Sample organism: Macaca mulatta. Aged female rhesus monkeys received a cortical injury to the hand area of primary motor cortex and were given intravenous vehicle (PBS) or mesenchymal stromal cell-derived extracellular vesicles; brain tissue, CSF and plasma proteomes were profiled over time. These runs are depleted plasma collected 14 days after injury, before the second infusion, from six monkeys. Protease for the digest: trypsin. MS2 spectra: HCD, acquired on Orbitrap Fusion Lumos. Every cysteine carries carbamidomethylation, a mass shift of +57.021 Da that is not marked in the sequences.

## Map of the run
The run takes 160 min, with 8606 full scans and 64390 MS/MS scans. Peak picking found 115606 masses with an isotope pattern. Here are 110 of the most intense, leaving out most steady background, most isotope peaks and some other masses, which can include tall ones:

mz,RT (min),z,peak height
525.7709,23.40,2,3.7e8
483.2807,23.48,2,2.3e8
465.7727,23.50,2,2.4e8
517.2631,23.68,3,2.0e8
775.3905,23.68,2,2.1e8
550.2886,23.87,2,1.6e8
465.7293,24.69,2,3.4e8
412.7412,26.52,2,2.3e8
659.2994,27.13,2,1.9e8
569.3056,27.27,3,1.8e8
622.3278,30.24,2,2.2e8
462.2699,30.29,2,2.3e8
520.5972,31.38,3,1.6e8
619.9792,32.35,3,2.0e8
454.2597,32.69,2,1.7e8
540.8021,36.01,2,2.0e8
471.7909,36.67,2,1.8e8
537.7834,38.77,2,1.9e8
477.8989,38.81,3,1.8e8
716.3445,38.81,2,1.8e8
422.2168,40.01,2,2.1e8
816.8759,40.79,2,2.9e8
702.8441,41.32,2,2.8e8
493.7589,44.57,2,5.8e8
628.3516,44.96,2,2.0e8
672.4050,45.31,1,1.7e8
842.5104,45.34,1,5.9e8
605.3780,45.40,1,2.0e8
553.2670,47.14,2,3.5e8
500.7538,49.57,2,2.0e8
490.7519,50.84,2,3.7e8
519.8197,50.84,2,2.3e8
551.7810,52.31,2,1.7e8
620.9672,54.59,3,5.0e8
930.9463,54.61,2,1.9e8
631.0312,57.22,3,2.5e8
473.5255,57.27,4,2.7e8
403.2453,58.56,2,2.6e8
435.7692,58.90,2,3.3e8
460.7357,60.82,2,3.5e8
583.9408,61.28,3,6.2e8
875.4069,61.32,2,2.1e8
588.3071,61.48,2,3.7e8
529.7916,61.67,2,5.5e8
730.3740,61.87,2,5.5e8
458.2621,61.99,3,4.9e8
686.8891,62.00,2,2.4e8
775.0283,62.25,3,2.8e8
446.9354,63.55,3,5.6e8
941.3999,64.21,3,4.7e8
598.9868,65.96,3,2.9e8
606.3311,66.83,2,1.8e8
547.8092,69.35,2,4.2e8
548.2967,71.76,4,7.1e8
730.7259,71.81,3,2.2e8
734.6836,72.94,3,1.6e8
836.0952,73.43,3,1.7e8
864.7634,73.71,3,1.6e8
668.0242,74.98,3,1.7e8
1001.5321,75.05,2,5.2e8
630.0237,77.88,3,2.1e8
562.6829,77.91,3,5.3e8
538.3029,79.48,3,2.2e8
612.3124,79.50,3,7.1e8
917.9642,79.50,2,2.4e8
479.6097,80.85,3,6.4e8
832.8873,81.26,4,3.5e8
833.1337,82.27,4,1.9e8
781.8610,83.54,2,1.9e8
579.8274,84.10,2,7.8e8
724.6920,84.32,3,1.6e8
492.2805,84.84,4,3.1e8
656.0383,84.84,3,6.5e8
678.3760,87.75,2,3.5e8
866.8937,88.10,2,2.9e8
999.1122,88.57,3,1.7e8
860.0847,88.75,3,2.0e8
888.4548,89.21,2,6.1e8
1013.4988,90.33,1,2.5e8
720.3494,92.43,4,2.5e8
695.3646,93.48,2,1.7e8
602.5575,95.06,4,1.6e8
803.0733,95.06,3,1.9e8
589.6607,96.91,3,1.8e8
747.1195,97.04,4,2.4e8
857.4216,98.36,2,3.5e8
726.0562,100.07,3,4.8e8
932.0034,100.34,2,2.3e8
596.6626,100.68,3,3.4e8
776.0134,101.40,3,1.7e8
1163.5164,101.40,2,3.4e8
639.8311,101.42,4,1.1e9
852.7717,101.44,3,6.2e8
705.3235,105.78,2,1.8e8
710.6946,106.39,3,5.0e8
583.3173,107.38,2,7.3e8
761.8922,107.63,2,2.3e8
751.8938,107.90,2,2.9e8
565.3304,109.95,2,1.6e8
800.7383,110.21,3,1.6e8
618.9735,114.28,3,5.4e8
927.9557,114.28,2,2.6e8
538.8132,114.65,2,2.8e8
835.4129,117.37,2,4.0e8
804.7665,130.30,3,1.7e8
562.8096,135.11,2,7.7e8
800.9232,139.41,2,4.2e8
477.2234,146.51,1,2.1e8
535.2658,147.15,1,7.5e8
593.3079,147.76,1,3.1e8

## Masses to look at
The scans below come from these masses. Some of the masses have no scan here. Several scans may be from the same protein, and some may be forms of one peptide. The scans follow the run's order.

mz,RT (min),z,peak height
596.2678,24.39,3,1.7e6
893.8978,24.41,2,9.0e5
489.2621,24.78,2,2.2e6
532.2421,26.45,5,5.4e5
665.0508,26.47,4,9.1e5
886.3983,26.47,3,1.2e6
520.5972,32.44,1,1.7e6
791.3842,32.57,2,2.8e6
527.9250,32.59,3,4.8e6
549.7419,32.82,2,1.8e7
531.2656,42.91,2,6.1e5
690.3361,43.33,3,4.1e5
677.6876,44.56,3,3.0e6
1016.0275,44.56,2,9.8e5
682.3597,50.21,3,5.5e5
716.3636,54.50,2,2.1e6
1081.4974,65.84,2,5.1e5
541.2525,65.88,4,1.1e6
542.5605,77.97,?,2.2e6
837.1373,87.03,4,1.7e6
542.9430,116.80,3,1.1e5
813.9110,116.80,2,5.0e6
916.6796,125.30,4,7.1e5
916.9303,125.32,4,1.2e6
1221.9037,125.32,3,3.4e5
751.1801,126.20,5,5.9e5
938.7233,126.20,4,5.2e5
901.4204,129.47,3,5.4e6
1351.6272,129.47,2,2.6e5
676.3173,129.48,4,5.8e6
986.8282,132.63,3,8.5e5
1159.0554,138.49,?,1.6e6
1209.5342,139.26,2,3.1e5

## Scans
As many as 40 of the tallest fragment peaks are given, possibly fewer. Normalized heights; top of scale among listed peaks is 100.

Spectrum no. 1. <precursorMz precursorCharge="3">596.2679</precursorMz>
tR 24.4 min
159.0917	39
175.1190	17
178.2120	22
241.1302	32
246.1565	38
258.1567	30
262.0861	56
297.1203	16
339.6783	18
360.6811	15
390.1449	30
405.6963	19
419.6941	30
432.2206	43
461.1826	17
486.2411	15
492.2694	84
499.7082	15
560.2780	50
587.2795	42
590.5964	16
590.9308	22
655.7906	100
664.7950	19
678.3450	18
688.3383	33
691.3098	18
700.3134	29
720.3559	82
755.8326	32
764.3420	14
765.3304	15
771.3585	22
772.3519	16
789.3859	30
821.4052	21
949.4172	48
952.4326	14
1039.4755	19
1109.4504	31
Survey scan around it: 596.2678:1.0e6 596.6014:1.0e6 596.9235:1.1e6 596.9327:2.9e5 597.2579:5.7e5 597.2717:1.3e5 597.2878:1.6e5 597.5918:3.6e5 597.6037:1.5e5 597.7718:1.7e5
Possible identities:
1. TRPHWCCTQQGEAR	99%
Source protein: Extracellular matrix protein 1 (ECM1, A0A5K1UPK1)
Assignments: 492.2694 b4, 560.2780 y5, 949.4172 y8, 432.2206 y4, 159.0917 imm(W), 246.1565 y2, 688.3383 y6, 241.1302 b2-NH3, 1109.4504 y9, 419.6941 b6^2, 258.1567 b2, 789.3859 y7, 590.9308 precursor-NH3^3+i, 678.3450 b5, 339.6783 b5^2, 175.1190 y1, 590.5964 precursor-NH3^3, 765.3304 y12^2, 499.7082 b7^2
Likely co-fragmented peptide: TCQAWSSM[Oxidation]TPHSHSR [z=3] - 262.0861 b2, 390.1449 b3, 461.1826 b4, 486.2411 y4, 720.3559 y6, 821.4052 y7

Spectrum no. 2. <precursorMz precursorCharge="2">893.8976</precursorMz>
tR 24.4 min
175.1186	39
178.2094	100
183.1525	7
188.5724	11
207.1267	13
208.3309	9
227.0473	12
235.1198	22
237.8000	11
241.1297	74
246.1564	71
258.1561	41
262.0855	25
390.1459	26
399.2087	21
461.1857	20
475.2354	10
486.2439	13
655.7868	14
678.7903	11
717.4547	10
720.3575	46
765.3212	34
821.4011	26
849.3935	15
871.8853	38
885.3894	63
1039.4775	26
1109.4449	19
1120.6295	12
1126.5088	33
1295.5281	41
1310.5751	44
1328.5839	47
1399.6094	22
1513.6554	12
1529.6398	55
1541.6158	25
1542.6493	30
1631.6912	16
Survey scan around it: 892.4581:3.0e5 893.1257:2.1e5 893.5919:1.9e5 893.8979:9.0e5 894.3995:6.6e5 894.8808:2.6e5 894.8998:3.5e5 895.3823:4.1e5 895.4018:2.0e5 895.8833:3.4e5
Same neutral mass as scan 1, at another charge and at about the same time. Recurring here: scan 1's b2, y1, y2, y9 and y12^2.
Possible identities:
1. TRPHWCCTQQGEAR	90%
Source protein: Extracellular matrix protein 1 (ECM1, A0A5K1UPK1)
Assignments: 241.1297 b2-NH3, 246.1564 y2, 885.3894 precursor-NH3^2, 1529.6398 y12, 1295.5281 y10, 258.1561 b2, 175.1186 y1, 765.3212 y12^2, 390.1459 int(CTQ), 262.0855 int(CT), 235.1198 int(PH), 1109.4449 y9, 475.2354 b4-NH3

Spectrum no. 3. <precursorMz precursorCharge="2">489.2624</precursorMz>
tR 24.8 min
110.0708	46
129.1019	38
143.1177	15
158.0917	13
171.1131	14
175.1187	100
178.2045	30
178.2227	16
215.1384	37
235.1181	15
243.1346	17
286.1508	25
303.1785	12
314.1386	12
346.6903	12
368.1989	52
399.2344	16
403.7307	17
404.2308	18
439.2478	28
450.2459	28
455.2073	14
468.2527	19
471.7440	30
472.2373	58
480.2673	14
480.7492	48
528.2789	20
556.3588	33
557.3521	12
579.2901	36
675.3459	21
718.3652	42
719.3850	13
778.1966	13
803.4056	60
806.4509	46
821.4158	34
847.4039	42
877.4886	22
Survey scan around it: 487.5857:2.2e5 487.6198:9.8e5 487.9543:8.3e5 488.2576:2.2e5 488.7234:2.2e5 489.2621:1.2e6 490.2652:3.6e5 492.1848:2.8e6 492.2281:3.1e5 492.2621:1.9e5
Possible identities:
1. LEREFQR	80%
Source protein: Extracellular matrix protein 1 (ECM1, A0A5K1UPK1), if the peptide is right
Assignments: 175.1187 y1, 803.4056 b6, 368.1989 y5^2, 480.7492 precursor-NH3^2, 718.3652 y5-NH3, 847.4039 y6-NH3, 215.1384 a2, 579.2901 y4, 450.2459 y3, 286.1508 y2-NH3, 675.3459 b5, 528.2789 b4, 243.1346 b2, 399.2344 b3, 158.0917 y1-NH3, 303.1785 y2

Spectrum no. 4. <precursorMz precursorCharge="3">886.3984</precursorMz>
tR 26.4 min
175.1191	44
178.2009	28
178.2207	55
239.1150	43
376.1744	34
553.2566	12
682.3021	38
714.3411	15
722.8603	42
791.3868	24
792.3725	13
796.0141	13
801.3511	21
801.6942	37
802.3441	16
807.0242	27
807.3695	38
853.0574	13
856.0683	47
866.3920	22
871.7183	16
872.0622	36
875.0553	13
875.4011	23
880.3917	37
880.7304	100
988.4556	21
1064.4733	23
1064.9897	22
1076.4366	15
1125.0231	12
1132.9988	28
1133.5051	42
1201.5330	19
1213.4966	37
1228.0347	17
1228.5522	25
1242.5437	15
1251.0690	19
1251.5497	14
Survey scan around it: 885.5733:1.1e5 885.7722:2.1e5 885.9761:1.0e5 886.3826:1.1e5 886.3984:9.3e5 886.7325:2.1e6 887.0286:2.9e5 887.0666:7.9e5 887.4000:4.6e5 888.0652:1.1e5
Possible identities:
1. THHHSCCRHPPSPIRDECFAR	90%
Source protein: Extracellular matrix protein 1 (ECM1, A0A5K1UPK1)
Assignments: 880.7304 precursor-NH3^3, 175.1191 y1, 239.1150 b2, 1133.5051 b18^2+i, 722.8603 y12^2, 682.3021 y5, 1213.4966 b9, 880.3917 precursor-H2O^3, 376.1744 b3, 1132.9988 b18^2, 791.3868 y13^2, 1064.4733 y17-NH3^2, 988.4556 b16^2, 1201.5330 y19-NH3^2, 714.3411 y12-NH3^2, 1076.4366 b8, 553.2566 y4

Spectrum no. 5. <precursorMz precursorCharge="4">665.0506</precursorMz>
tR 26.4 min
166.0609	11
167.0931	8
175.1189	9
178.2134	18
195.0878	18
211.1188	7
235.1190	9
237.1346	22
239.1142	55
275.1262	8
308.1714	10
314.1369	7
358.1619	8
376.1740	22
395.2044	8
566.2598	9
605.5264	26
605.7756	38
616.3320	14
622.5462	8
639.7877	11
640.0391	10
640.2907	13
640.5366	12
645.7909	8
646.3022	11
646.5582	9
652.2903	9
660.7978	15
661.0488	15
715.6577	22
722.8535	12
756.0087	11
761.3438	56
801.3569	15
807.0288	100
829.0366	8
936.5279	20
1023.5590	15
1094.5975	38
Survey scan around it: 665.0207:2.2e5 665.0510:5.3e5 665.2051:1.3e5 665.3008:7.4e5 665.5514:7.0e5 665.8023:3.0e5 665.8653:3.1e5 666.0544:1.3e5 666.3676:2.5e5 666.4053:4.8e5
Same neutral mass as scan 4, in a different charge state and at about the same time. The peaks in common include scan 4's b2, b3, y1 and y12^2.
Possible identities:
1. THHHSCCRHPPSPIRDECFAR	90%
Source protein: Extracellular matrix protein 1 (ECM1, A0A5K1UPK1)
Assignments: 807.0288 y19^3, 761.3438 y18^3, 239.1142 b2, 605.7756 y19^4+i, 605.5264 y19^4, 715.6577 y17^3, 376.1740 b3, 660.7978 precursor-NH3^4, 661.0488 precursor-NH3^4+i, 640.2907 y20^4+2i, 722.8535 y12^2, 640.5366 y20^4+3i, 639.7877 y20^4, 640.0391 y20^4+i, 175.1189 y1, 235.1190 int(HP), 275.1262 int(HH), 358.1619 b3-H2O, 211.1188 a2
Likely co-fragmented peptide: VHASPEHVVVTR [z=2] - 237.1346 b2, 308.1714 b3, 395.2044 b4, 936.5279 y8, 1023.5590 y9, 1094.5975 y10

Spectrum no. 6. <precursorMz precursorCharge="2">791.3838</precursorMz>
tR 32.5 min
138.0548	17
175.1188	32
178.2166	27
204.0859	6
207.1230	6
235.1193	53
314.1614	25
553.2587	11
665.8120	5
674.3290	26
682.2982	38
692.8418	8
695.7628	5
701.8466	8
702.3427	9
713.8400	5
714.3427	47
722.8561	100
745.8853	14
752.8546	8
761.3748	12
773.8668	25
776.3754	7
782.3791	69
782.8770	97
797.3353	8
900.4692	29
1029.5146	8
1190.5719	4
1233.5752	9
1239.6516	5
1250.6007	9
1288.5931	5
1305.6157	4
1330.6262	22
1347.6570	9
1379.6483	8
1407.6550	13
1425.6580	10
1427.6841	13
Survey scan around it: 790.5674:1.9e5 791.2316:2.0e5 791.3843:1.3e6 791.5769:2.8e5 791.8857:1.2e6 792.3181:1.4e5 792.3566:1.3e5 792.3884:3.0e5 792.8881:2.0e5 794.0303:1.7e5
Against scan 4, the neutral mass is about 1075.42 Da lighter. Recurring here: that scan's y1, y4, y5 and y12^2.
Possible identities:
1. HPPSPIRDECFAR	99%
Source protein: Extracellular matrix protein 1 (ECM1, A0A5K1UPK1)
Assignments: 722.8561 y12^2, 782.8770 precursor-NH3^2, 782.3791 precursor-H2O^2, 235.1193 b2, 714.3427 y12-NH3^2, 682.2982 y5, 175.1188 y1, 900.4692 b8, 674.3290 y11^2, 314.1614 b3-H2O, 1330.6262 y11-NH3, 1427.6841 y12-NH3, 1407.6550 b12, 553.2587 y4, 1347.6570 y11, 1233.5752 y10-NH3, 1250.6007 y10, 1379.6483 a12, 797.3353 y6, 1029.5146 b9, 207.1230 a2, 713.8400 y12-H2O^2, 665.8120 y11-NH3^2

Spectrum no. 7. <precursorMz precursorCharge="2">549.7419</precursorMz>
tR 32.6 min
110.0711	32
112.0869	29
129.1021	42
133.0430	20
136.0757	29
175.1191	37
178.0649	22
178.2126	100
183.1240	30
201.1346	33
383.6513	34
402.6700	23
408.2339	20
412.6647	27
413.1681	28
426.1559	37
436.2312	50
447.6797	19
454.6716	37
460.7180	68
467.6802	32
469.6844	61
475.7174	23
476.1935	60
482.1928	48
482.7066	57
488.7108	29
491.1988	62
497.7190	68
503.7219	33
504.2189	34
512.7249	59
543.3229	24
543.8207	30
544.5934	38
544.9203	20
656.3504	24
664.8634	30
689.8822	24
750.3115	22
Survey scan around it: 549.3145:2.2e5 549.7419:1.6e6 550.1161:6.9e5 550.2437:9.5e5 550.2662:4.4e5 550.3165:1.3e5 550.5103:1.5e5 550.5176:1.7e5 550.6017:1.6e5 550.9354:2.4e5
Possible identities: unknown

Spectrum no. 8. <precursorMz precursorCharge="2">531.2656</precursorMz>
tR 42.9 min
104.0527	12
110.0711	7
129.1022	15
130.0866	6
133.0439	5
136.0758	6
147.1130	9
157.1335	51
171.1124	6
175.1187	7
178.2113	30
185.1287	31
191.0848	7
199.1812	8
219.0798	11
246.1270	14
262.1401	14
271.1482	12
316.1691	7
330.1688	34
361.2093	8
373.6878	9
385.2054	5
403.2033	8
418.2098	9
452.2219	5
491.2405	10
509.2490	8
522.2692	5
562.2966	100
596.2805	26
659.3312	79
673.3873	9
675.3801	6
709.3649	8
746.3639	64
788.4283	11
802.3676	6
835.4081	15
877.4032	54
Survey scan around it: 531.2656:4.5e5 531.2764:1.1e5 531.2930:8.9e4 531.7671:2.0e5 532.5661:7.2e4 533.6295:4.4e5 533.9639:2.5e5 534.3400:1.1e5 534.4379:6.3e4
Possible identities:
1. ALMSPAGMQR	99%
Source protein: ICOS ligand (ICOSLG, F7BC56)
Assignments: 659.3312 y6, 746.3639 y7, 877.4032 y8, 157.1335 a2, 330.1688 y6^2, 185.1287 b2, 104.0527 imm(M), 219.0798 int(MS), 491.2405 y4, 373.6878 y7^2, 403.2033 b4, 175.1187 y1, 316.1691 b3, 191.0848 int(MS-CO)

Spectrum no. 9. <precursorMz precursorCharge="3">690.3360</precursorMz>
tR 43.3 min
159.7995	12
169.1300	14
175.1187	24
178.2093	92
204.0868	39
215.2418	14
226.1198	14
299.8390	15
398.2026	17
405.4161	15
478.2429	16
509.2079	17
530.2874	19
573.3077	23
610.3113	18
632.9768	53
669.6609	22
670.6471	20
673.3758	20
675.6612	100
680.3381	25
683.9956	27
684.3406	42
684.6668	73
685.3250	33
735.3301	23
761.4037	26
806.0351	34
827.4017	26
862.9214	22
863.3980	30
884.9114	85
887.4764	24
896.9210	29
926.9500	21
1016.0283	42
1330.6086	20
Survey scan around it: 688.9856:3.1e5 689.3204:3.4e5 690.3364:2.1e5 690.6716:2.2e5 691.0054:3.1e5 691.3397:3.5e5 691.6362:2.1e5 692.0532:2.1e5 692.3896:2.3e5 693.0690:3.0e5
Possible identities:
1. TAKDALTSVQESQVAQQAR + a calcium ion in place of two protons (+37.947 Da) (site open)	40%
Source protein: Apolipoprotein C-III (EGK_06927, G7NC97), if the peptide is right
Assignments: 884.9114 y16^2, 684.6668 precursor-NH3^3, 632.9768 y17^3, 684.3406 precursor-H2O^3, 827.4017 y15^2, 887.4764 b9, 175.1187 y1, 573.3077 y5, 735.3301 y13^2, 398.2026 b4-H2O

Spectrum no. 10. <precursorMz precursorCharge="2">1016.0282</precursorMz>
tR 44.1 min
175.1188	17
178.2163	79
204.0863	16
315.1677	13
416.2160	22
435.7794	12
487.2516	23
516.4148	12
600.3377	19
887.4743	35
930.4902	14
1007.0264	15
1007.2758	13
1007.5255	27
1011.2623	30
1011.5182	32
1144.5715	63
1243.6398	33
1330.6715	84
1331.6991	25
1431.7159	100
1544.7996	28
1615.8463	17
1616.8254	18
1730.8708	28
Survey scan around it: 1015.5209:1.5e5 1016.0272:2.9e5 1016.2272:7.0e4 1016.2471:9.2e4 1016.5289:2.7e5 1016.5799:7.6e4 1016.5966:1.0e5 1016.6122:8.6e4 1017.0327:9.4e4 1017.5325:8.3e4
Possible identities:
1. TAKDALTSVQESQVAQQAR	99%
Source protein: Apolipoprotein C-III (EGK_06927, G7NC97)
Assignments: 1431.7159 y13, 1330.6715 y12, 1144.5715 b11, 887.4743 b9, 1243.6398 y11, 1544.7996 y14, 1730.8708 y16, 1007.5255 precursor-NH3^2, 487.2516 b5, 416.2160 b4, 600.3377 b6, 1615.8463 y15, 175.1188 y1, 1007.0264 precursor-H2O^2, 315.1677 int(AKD)

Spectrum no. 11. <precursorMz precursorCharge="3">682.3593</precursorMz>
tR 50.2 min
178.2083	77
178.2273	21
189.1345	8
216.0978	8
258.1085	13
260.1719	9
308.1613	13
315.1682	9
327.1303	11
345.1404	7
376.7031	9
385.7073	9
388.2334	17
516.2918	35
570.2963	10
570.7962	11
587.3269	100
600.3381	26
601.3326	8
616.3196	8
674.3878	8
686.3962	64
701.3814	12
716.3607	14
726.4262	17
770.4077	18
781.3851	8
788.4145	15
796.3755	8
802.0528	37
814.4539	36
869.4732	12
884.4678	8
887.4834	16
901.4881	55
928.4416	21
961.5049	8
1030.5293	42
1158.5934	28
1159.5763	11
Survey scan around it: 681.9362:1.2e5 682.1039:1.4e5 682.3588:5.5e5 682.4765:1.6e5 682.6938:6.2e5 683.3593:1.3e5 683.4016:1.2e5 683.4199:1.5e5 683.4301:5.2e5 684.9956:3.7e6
Against scan 10, the neutral mass is about 14.01 Da heavier. The peaks in common include scan 10's b6 and b9. Moved by the same mass: that scan's y1 to 189.1345.
Possible identities:
1. TAKDALTSVQESQVAQQAR[Methyl]	90%
Source protein: Apolipoprotein C-III (EGK_06927, G7NC97)
Assignments: 587.3269 y5, 686.3962 y6, 901.4881 y8, 1030.5293 y9, 814.4539 y7, 516.2918 y4, 1158.5934 y10, 600.3381 b6, 770.4077 b8-H2O, 388.2334 y3, 887.4834 b9, 788.4145 b8, 258.1085 int(QE), 869.4732 b9-H2O, 701.3814 b7, 570.7962 y10-H2O^2, 327.1303 int(QES-H2O), 570.2963 y5-NH3, 315.1682 int(AKD), 385.7073 b8-H2O^2, 260.1719 y2, 884.4678 y8-NH3, 216.0978 int(SQ), 189.1345 y1, 616.3196 b12^2, 345.1404 int(QES)

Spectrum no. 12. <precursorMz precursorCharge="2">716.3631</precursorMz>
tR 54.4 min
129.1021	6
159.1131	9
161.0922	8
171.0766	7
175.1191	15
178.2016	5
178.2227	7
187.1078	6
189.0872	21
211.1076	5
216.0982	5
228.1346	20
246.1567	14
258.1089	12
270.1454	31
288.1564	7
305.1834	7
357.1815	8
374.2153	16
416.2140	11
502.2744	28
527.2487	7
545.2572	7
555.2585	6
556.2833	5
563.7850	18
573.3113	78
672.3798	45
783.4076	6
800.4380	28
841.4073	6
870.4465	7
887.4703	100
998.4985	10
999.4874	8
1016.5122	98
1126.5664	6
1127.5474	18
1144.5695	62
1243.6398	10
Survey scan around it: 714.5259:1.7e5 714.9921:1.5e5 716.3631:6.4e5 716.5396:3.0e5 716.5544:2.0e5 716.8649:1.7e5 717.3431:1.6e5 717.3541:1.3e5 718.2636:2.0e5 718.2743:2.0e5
Relative to scan 10, this peptide measures about 599.33 Da lighter. The peaks in common include that scan's y1 and y11. Moved by the same mass: scan 10's y15 to 1016.5122 (y9 here).
Possible identities:
1. TSVQESQVAQQAR	99%
Source protein: Apolipoprotein C-III (EGK_06927, G7NC97)
Assignments: 887.4703 y8, 1016.5122 y9, 573.3113 y5, 1144.5695 y10, 672.3798 y6, 270.1454 b3-H2O, 800.4380 y7, 502.2744 y4, 189.0872 b2, 228.1346 int(VQ), 1127.5474 y10-NH3, 563.7850 y10-H2O^2, 374.2153 y3, 175.1191 y1, 246.1567 y2, 258.1089 int(QE), 416.2140 b4, 1243.6398 y11, 998.4985 y9-H2O, 159.1131 int(SV-CO), 999.4874 y9-NH3, 161.0922 a2, 545.2572 b5, 288.1564 b3, 527.2487 b5-H2O, 171.0766 b2-H2O, 870.4465 y8-NH3, 1126.5664 y10-H2O, 187.1078 int(SV), 783.4076 y7-NH3, 841.4073 b8-H2O, 556.2833 y5-NH3, 216.0982 int(SQ)

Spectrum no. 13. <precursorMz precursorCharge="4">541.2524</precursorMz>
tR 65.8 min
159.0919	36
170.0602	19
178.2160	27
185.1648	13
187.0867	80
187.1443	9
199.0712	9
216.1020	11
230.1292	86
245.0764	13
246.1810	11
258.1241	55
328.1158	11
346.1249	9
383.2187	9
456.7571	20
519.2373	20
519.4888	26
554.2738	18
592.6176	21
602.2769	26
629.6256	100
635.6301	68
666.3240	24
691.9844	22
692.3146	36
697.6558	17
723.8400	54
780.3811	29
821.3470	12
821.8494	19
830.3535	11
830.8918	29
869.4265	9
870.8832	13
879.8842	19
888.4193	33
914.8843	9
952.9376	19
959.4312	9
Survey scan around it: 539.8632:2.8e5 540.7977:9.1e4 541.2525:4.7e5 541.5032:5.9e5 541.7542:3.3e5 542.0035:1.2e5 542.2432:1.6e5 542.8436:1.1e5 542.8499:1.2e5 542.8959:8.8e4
Possible identities:
1. AWEDTLDKYCDREYAVK	99%
Source protein: Extracellular matrix protein 1 (ECM1, A0A5K1UPK1)
Assignments: 230.1292 a2, 635.6301 y15^3, 258.1241 b2, 723.8400 y11^2, 159.0919 imm(W), 888.4193 y14^2, 780.3811 y12^2, 602.2769 y9^2, 666.3240 y10^2, 592.6176 y14^3, 952.9376 y15^2, 554.2738 y13^3, 697.6558 y16^3, 245.0764 int(ED), 246.1810 y2, 328.1158 int(EDT-H2O), 914.8843 b14-NH3^2, 346.1249 int(EDT), 383.2187 y6^2

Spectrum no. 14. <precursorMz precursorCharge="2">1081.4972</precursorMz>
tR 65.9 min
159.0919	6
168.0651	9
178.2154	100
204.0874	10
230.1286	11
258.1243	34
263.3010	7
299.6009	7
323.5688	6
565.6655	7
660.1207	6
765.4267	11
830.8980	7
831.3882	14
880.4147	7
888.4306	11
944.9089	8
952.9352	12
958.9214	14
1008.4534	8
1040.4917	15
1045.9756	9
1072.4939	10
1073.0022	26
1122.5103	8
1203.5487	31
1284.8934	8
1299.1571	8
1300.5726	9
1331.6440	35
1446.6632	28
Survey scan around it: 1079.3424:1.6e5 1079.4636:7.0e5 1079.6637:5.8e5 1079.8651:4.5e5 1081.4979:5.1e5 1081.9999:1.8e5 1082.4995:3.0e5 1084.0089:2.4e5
The same neutral mass as scan 13, at another charge and at about the same time. Shared peaks include that scan's b2, y14^2 and y15^2.
Possible identities:
1. AWEDTLDKYCDREYAVK	99%
Source protein: Extracellular matrix protein 1 (ECM1, A0A5K1UPK1)
Assignments: 1331.6440 y10, 258.1243 b2, 1203.5487 y9, 1446.6632 y11, 1073.0022 precursor-NH3^2, 1040.4917 y8, 958.9214 b15^2, 952.9352 y15^2, 888.4306 y14^2, 230.1286 a2, 765.4267 y6, 1072.4939 precursor-H2O^2, 1045.9756 y16^2, 1122.5103 b9, 1008.4534 b16^2, 830.8980 y13^2, 159.0919 imm(W)

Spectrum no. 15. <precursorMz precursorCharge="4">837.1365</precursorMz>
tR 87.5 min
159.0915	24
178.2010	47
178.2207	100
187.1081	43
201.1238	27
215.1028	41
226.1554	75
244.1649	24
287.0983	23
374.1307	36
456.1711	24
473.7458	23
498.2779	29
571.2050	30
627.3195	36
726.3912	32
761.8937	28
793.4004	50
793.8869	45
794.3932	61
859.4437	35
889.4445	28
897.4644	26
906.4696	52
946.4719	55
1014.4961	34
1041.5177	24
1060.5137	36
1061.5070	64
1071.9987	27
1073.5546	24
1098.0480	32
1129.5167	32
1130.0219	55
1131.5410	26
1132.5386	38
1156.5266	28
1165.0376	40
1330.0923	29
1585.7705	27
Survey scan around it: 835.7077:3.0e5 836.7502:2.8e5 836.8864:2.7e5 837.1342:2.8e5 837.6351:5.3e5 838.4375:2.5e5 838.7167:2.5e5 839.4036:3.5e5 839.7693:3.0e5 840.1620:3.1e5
Possible identities: unidentified

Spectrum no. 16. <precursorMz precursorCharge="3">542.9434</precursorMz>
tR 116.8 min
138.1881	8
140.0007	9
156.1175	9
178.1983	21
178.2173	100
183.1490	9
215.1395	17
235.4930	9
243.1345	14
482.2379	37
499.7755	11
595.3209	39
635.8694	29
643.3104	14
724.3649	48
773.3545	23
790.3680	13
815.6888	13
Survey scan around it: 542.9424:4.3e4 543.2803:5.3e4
Possible identities:
1. QGETLNFLEIGYSR	90%
Source protein: Extracellular matrix protein 1 (ECM1, A0A5K1UPK1)
Assignments: 724.3649 y6, 595.3209 y5, 482.2379 y4, 773.3545 b7-NH3, 215.1395 int(TL), 643.3104 b6, 243.1345 int(LE), 790.3680 b7

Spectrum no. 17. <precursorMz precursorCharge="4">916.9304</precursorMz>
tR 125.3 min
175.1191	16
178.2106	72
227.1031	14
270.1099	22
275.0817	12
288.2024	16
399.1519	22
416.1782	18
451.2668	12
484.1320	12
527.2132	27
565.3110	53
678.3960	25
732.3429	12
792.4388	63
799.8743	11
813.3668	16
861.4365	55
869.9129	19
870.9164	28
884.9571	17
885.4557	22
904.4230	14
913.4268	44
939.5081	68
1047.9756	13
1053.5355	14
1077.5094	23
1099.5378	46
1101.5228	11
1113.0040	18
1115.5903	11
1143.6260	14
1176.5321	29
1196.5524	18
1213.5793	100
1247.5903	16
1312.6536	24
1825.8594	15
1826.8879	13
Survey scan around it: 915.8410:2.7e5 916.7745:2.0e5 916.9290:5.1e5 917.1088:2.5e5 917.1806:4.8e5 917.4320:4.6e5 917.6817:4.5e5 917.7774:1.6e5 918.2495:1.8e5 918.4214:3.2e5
Possible identities:
1. RKFWQDPALCCYLSPGDEQVNCFNINYLR picked at isotope +1	99%
Source protein: Extracellular matrix protein 1 (ECM1, A0A5K1UPK1)
Assignments: 1213.5793 y9, 939.5081 y7, 792.4388 y6, 861.4365 b6, 565.3110 y4, 1099.5378 y8, 913.4268 b14^2, 1176.5321 b19^2, 527.2132 int(PGDEQ), 678.3960 y5, 1312.6536 y10, 270.1099 int(PGD), 399.1519 int(PGDE), 869.9129 b13^2, 1196.5524 y9-NH3, 813.3668 b12^2, 288.2024 y2, 175.1191 y1, 1825.8594 b14, 904.4230 b14-H2O^2, 1047.9756 b17^2, 451.2668 y3, 484.1320 int(CCY), 275.0817 int(NC), 1101.5228 y18^2

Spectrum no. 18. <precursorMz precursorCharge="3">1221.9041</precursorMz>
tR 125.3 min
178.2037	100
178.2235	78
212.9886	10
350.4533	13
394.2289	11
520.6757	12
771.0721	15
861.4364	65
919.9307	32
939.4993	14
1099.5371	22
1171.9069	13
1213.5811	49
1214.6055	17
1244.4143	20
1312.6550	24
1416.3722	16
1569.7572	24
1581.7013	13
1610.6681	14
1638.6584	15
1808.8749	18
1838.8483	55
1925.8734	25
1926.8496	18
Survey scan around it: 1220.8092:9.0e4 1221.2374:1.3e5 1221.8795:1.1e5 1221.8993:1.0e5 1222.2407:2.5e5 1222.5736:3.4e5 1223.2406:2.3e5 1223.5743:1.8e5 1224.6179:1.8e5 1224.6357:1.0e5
Possible identities:
1. RKFWQDPALCCYLSPGDEQVNCFNINYLR	90%
Source protein: Extracellular matrix protein 1 (ECM1, A0A5K1UPK1)
Assignments: 861.4364 b6, 1838.8483 y15, 1213.5811 y9, 919.9307 y15^2, 1925.8734 y16, 1312.6550 y10, 1569.7572 y12, 1099.5371 y8, 939.4993 y7

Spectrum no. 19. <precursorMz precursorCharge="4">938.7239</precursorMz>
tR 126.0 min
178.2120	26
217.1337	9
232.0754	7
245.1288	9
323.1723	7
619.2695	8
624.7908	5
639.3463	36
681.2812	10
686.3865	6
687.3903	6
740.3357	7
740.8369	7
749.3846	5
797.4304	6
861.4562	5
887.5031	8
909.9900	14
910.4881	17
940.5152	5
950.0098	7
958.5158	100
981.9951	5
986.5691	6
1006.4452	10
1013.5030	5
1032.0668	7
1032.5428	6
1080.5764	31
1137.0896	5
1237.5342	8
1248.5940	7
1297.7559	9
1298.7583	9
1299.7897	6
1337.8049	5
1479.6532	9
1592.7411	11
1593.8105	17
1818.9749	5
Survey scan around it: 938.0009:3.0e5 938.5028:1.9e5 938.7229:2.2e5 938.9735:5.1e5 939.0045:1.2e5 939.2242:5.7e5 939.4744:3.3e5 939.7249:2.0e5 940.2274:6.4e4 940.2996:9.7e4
Possible identities:
1. ACPSHQPDISSGLELPFPPGAPTLDNIKNICHLR	90%
Source protein: Extracellular matrix protein 1 (ECM1, A0A5K1UPK1)
Assignments: 958.5158 y17^2, 639.3463 y17^3, 1080.5764 y19^2, 910.4881 y16^2+i, 909.9900 y16^2, 1592.7411 b15, 681.2812 b6, 1006.4452 b9, 217.1337 int(PF-CO), 1479.6532 b14, 245.1288 int(PF), 619.2695 b12^2, 1237.5342 b12, 740.8369 b14^2+i, 323.1723 int(PPGA), 950.0098 y17-NH3^2, 232.0754 b2, 740.3357 b14^2, 797.4304 y13^2, 1818.9749 y16, 861.4562 y15^2, 940.5152 y7

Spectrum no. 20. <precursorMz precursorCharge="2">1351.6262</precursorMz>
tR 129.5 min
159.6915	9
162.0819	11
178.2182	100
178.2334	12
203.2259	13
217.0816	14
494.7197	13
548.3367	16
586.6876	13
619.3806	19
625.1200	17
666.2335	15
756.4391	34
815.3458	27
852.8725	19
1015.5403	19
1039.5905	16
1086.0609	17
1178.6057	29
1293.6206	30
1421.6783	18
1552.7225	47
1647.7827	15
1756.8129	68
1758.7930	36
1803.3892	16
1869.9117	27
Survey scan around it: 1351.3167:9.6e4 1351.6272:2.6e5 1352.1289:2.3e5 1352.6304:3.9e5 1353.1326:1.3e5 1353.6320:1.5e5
Possible identities:
1. SEAEDTSLLGFMQDYMQHATKTAK	90%
Source protein: Apolipoprotein C-III (EGK_06927, G7NC97)
Assignments: 1756.8129 y15, 1552.7225 y13, 756.4391 y7, 1293.6206 y11, 1178.6057 y10, 815.3458 b8-H2O, 1869.9117 y16, 1015.5403 y9, 619.3806 y6, 1421.6783 y12, 548.3367 y5, 217.0816 b2

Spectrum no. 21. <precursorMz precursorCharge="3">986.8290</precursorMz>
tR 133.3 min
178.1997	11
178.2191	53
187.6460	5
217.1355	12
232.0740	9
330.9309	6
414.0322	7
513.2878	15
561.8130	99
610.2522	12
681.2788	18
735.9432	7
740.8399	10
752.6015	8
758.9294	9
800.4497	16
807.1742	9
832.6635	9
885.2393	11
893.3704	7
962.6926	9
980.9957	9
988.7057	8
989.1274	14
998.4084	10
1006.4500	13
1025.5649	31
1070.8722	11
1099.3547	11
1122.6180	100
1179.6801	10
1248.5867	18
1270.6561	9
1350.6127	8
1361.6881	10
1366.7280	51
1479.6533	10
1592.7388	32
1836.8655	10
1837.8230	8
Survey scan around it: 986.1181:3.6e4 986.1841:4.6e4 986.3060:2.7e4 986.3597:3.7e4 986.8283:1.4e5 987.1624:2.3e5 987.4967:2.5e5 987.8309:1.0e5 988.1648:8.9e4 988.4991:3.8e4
Against scan 19, this peptide measures about 793.40 Da lighter. The peaks in common include that scan's b2, b6, b9, b14 and b15. Moved by the same mass, divided by the ion's charge: that scan's y16 to 1025.5649 (y10 here), y16^2 to 513.2878 (y10^2 here), y17^2 to 561.8130 (y11^2 here).
Possible identities:
1. ACPSHQPDISSGLELPFPPGAPTLDNIK	90%
Source protein: Extracellular matrix protein 1 (ECM1, A0A5K1UPK1)
Assignments: 1122.6180 y11, 561.8130 y11^2, 1366.7280 y13, 1592.7388 b15, 1025.5649 y10, 681.2788 b6, 800.4497 y7, 513.2878 y10^2, 1006.4500 b9, 1479.6533 b14, 1836.8655 b17, 232.0740 b2, 1350.6127 b13, 893.3704 b8

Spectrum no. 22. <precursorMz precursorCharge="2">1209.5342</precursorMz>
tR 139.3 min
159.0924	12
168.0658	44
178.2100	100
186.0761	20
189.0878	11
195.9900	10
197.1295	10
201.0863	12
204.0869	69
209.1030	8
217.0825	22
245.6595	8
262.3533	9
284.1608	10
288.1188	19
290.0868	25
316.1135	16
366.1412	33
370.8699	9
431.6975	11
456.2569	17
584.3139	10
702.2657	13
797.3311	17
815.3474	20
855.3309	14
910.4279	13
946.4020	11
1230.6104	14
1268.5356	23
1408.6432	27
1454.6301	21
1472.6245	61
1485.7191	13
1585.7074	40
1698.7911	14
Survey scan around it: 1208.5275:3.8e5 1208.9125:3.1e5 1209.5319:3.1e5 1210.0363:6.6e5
Possible identities:
1. SEAEDTSLLGFM[Oxidation]QDYMQHATK	45%
2. SEAEDTSLLGFMQDYM[Oxidation]QHATK	45%
The peaks do not settle the modification site.
Source protein: Apolipoprotein C-III (EGK_06927, G7NC97)
Assignments for the leading candidate: 1472.6245 y12, 1585.7074 y13, 1268.5356 y10, 217.0825 b2, 815.3474 b8-H2O, 288.1188 b3, 456.2569 y4, 316.1135 int(AED), 1698.7911 y14, 189.0878 a2, 584.3139 y5

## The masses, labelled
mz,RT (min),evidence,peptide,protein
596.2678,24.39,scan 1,TRPHWCCTQQGEAR,ECM1
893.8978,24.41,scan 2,TRPHWCCTQQGEAR,ECM1
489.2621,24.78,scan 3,LEREFQR (uncertain),"ECM1, if the peptide is right"
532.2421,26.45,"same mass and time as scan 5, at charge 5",THHHSCCRHPPSPIRDECFAR,ECM1
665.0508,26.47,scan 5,THHHSCCRHPPSPIRDECFAR,ECM1
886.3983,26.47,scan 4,THHHSCCRHPPSPIRDECFAR,ECM1
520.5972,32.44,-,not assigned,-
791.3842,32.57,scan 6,HPPSPIRDECFAR,ECM1
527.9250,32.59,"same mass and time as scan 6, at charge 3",HPPSPIRDECFAR,ECM1
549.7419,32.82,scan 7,not assigned,-
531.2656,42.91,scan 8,ALMSPAGMQR,ICOSLG
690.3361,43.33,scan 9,"TAKDALTSVQESQVAQQAR and a calcium ion in place of two protons (+37.947 Da), position not fixed by the fragments (only a guess)","Apolipoprotein C-III (G7NC97), if the peptide is right"
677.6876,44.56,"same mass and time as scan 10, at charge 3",TAKDALTSVQESQVAQQAR,Apolipoprotein C-III (G7NC97)
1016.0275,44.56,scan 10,TAKDALTSVQESQVAQQAR,Apolipoprotein C-III (G7NC97)
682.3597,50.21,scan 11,TAKDALTSVQESQVAQQAR[Methyl],Apolipoprotein C-III (G7NC97)
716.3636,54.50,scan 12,TSVQESQVAQQAR,Apolipoprotein C-III (G7NC97)
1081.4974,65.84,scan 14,AWEDTLDKYCDREYAVK,ECM1
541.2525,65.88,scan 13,AWEDTLDKYCDREYAVK,ECM1
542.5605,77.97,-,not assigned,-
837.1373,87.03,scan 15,not assigned,-
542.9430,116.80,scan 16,QGETLNFLEIGYSR,ECM1
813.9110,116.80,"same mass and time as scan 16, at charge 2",QGETLNFLEIGYSR,ECM1
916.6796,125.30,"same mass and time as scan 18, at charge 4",RKFWQDPALCCYLSPGDEQVNCFNINYLR,ECM1
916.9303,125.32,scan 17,RKFWQDPALCCYLSPGDEQVNCFNINYLR picked at isotope +1,ECM1
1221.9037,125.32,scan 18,RKFWQDPALCCYLSPGDEQVNCFNINYLR,ECM1
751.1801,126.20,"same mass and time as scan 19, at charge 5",ACPSHQPDISSGLELPFPPGAPTLDNIKNICHLR,ECM1
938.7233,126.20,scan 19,ACPSHQPDISSGLELPFPPGAPTLDNIKNICHLR,ECM1
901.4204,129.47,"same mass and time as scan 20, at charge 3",SEAEDTSLLGFMQDYMQHATKTAK,Apolipoprotein C-III (G7NC97)
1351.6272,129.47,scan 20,SEAEDTSLLGFMQDYMQHATKTAK,Apolipoprotein C-III (G7NC97)
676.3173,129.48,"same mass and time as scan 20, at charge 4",SEAEDTSLLGFMQDYMQHATKTAK,Apolipoprotein C-III (G7NC97)
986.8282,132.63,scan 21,ACPSHQPDISSGLELPFPPGAPTLDNIK,ECM1
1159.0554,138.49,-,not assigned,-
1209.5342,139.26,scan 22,SEAEDTSLLGFM[Oxidation]QDYMQHATK (site uncertain),Apolipoprotein C-III (G7NC97)

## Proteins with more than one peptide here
- Scans 1, 2, 4, 5, 6, 13, 14, 16, 17, 18, 19 and 21: 8 peptides of Extracellular matrix protein 1 (ECM1, A0A5K1UPK1). These scans cover residues 233-246, 280-293, 310-343, 388-425 and 504-532 of its 567 residues. Scan 3 may belong here too.
- Scans 10, 11, 12, 20 and 22: 4 peptides of Apolipoprotein C-III (EGK_06927, G7NC97). These scans cover residues 39-78 of its 117 residues. Scan 9 may belong here too.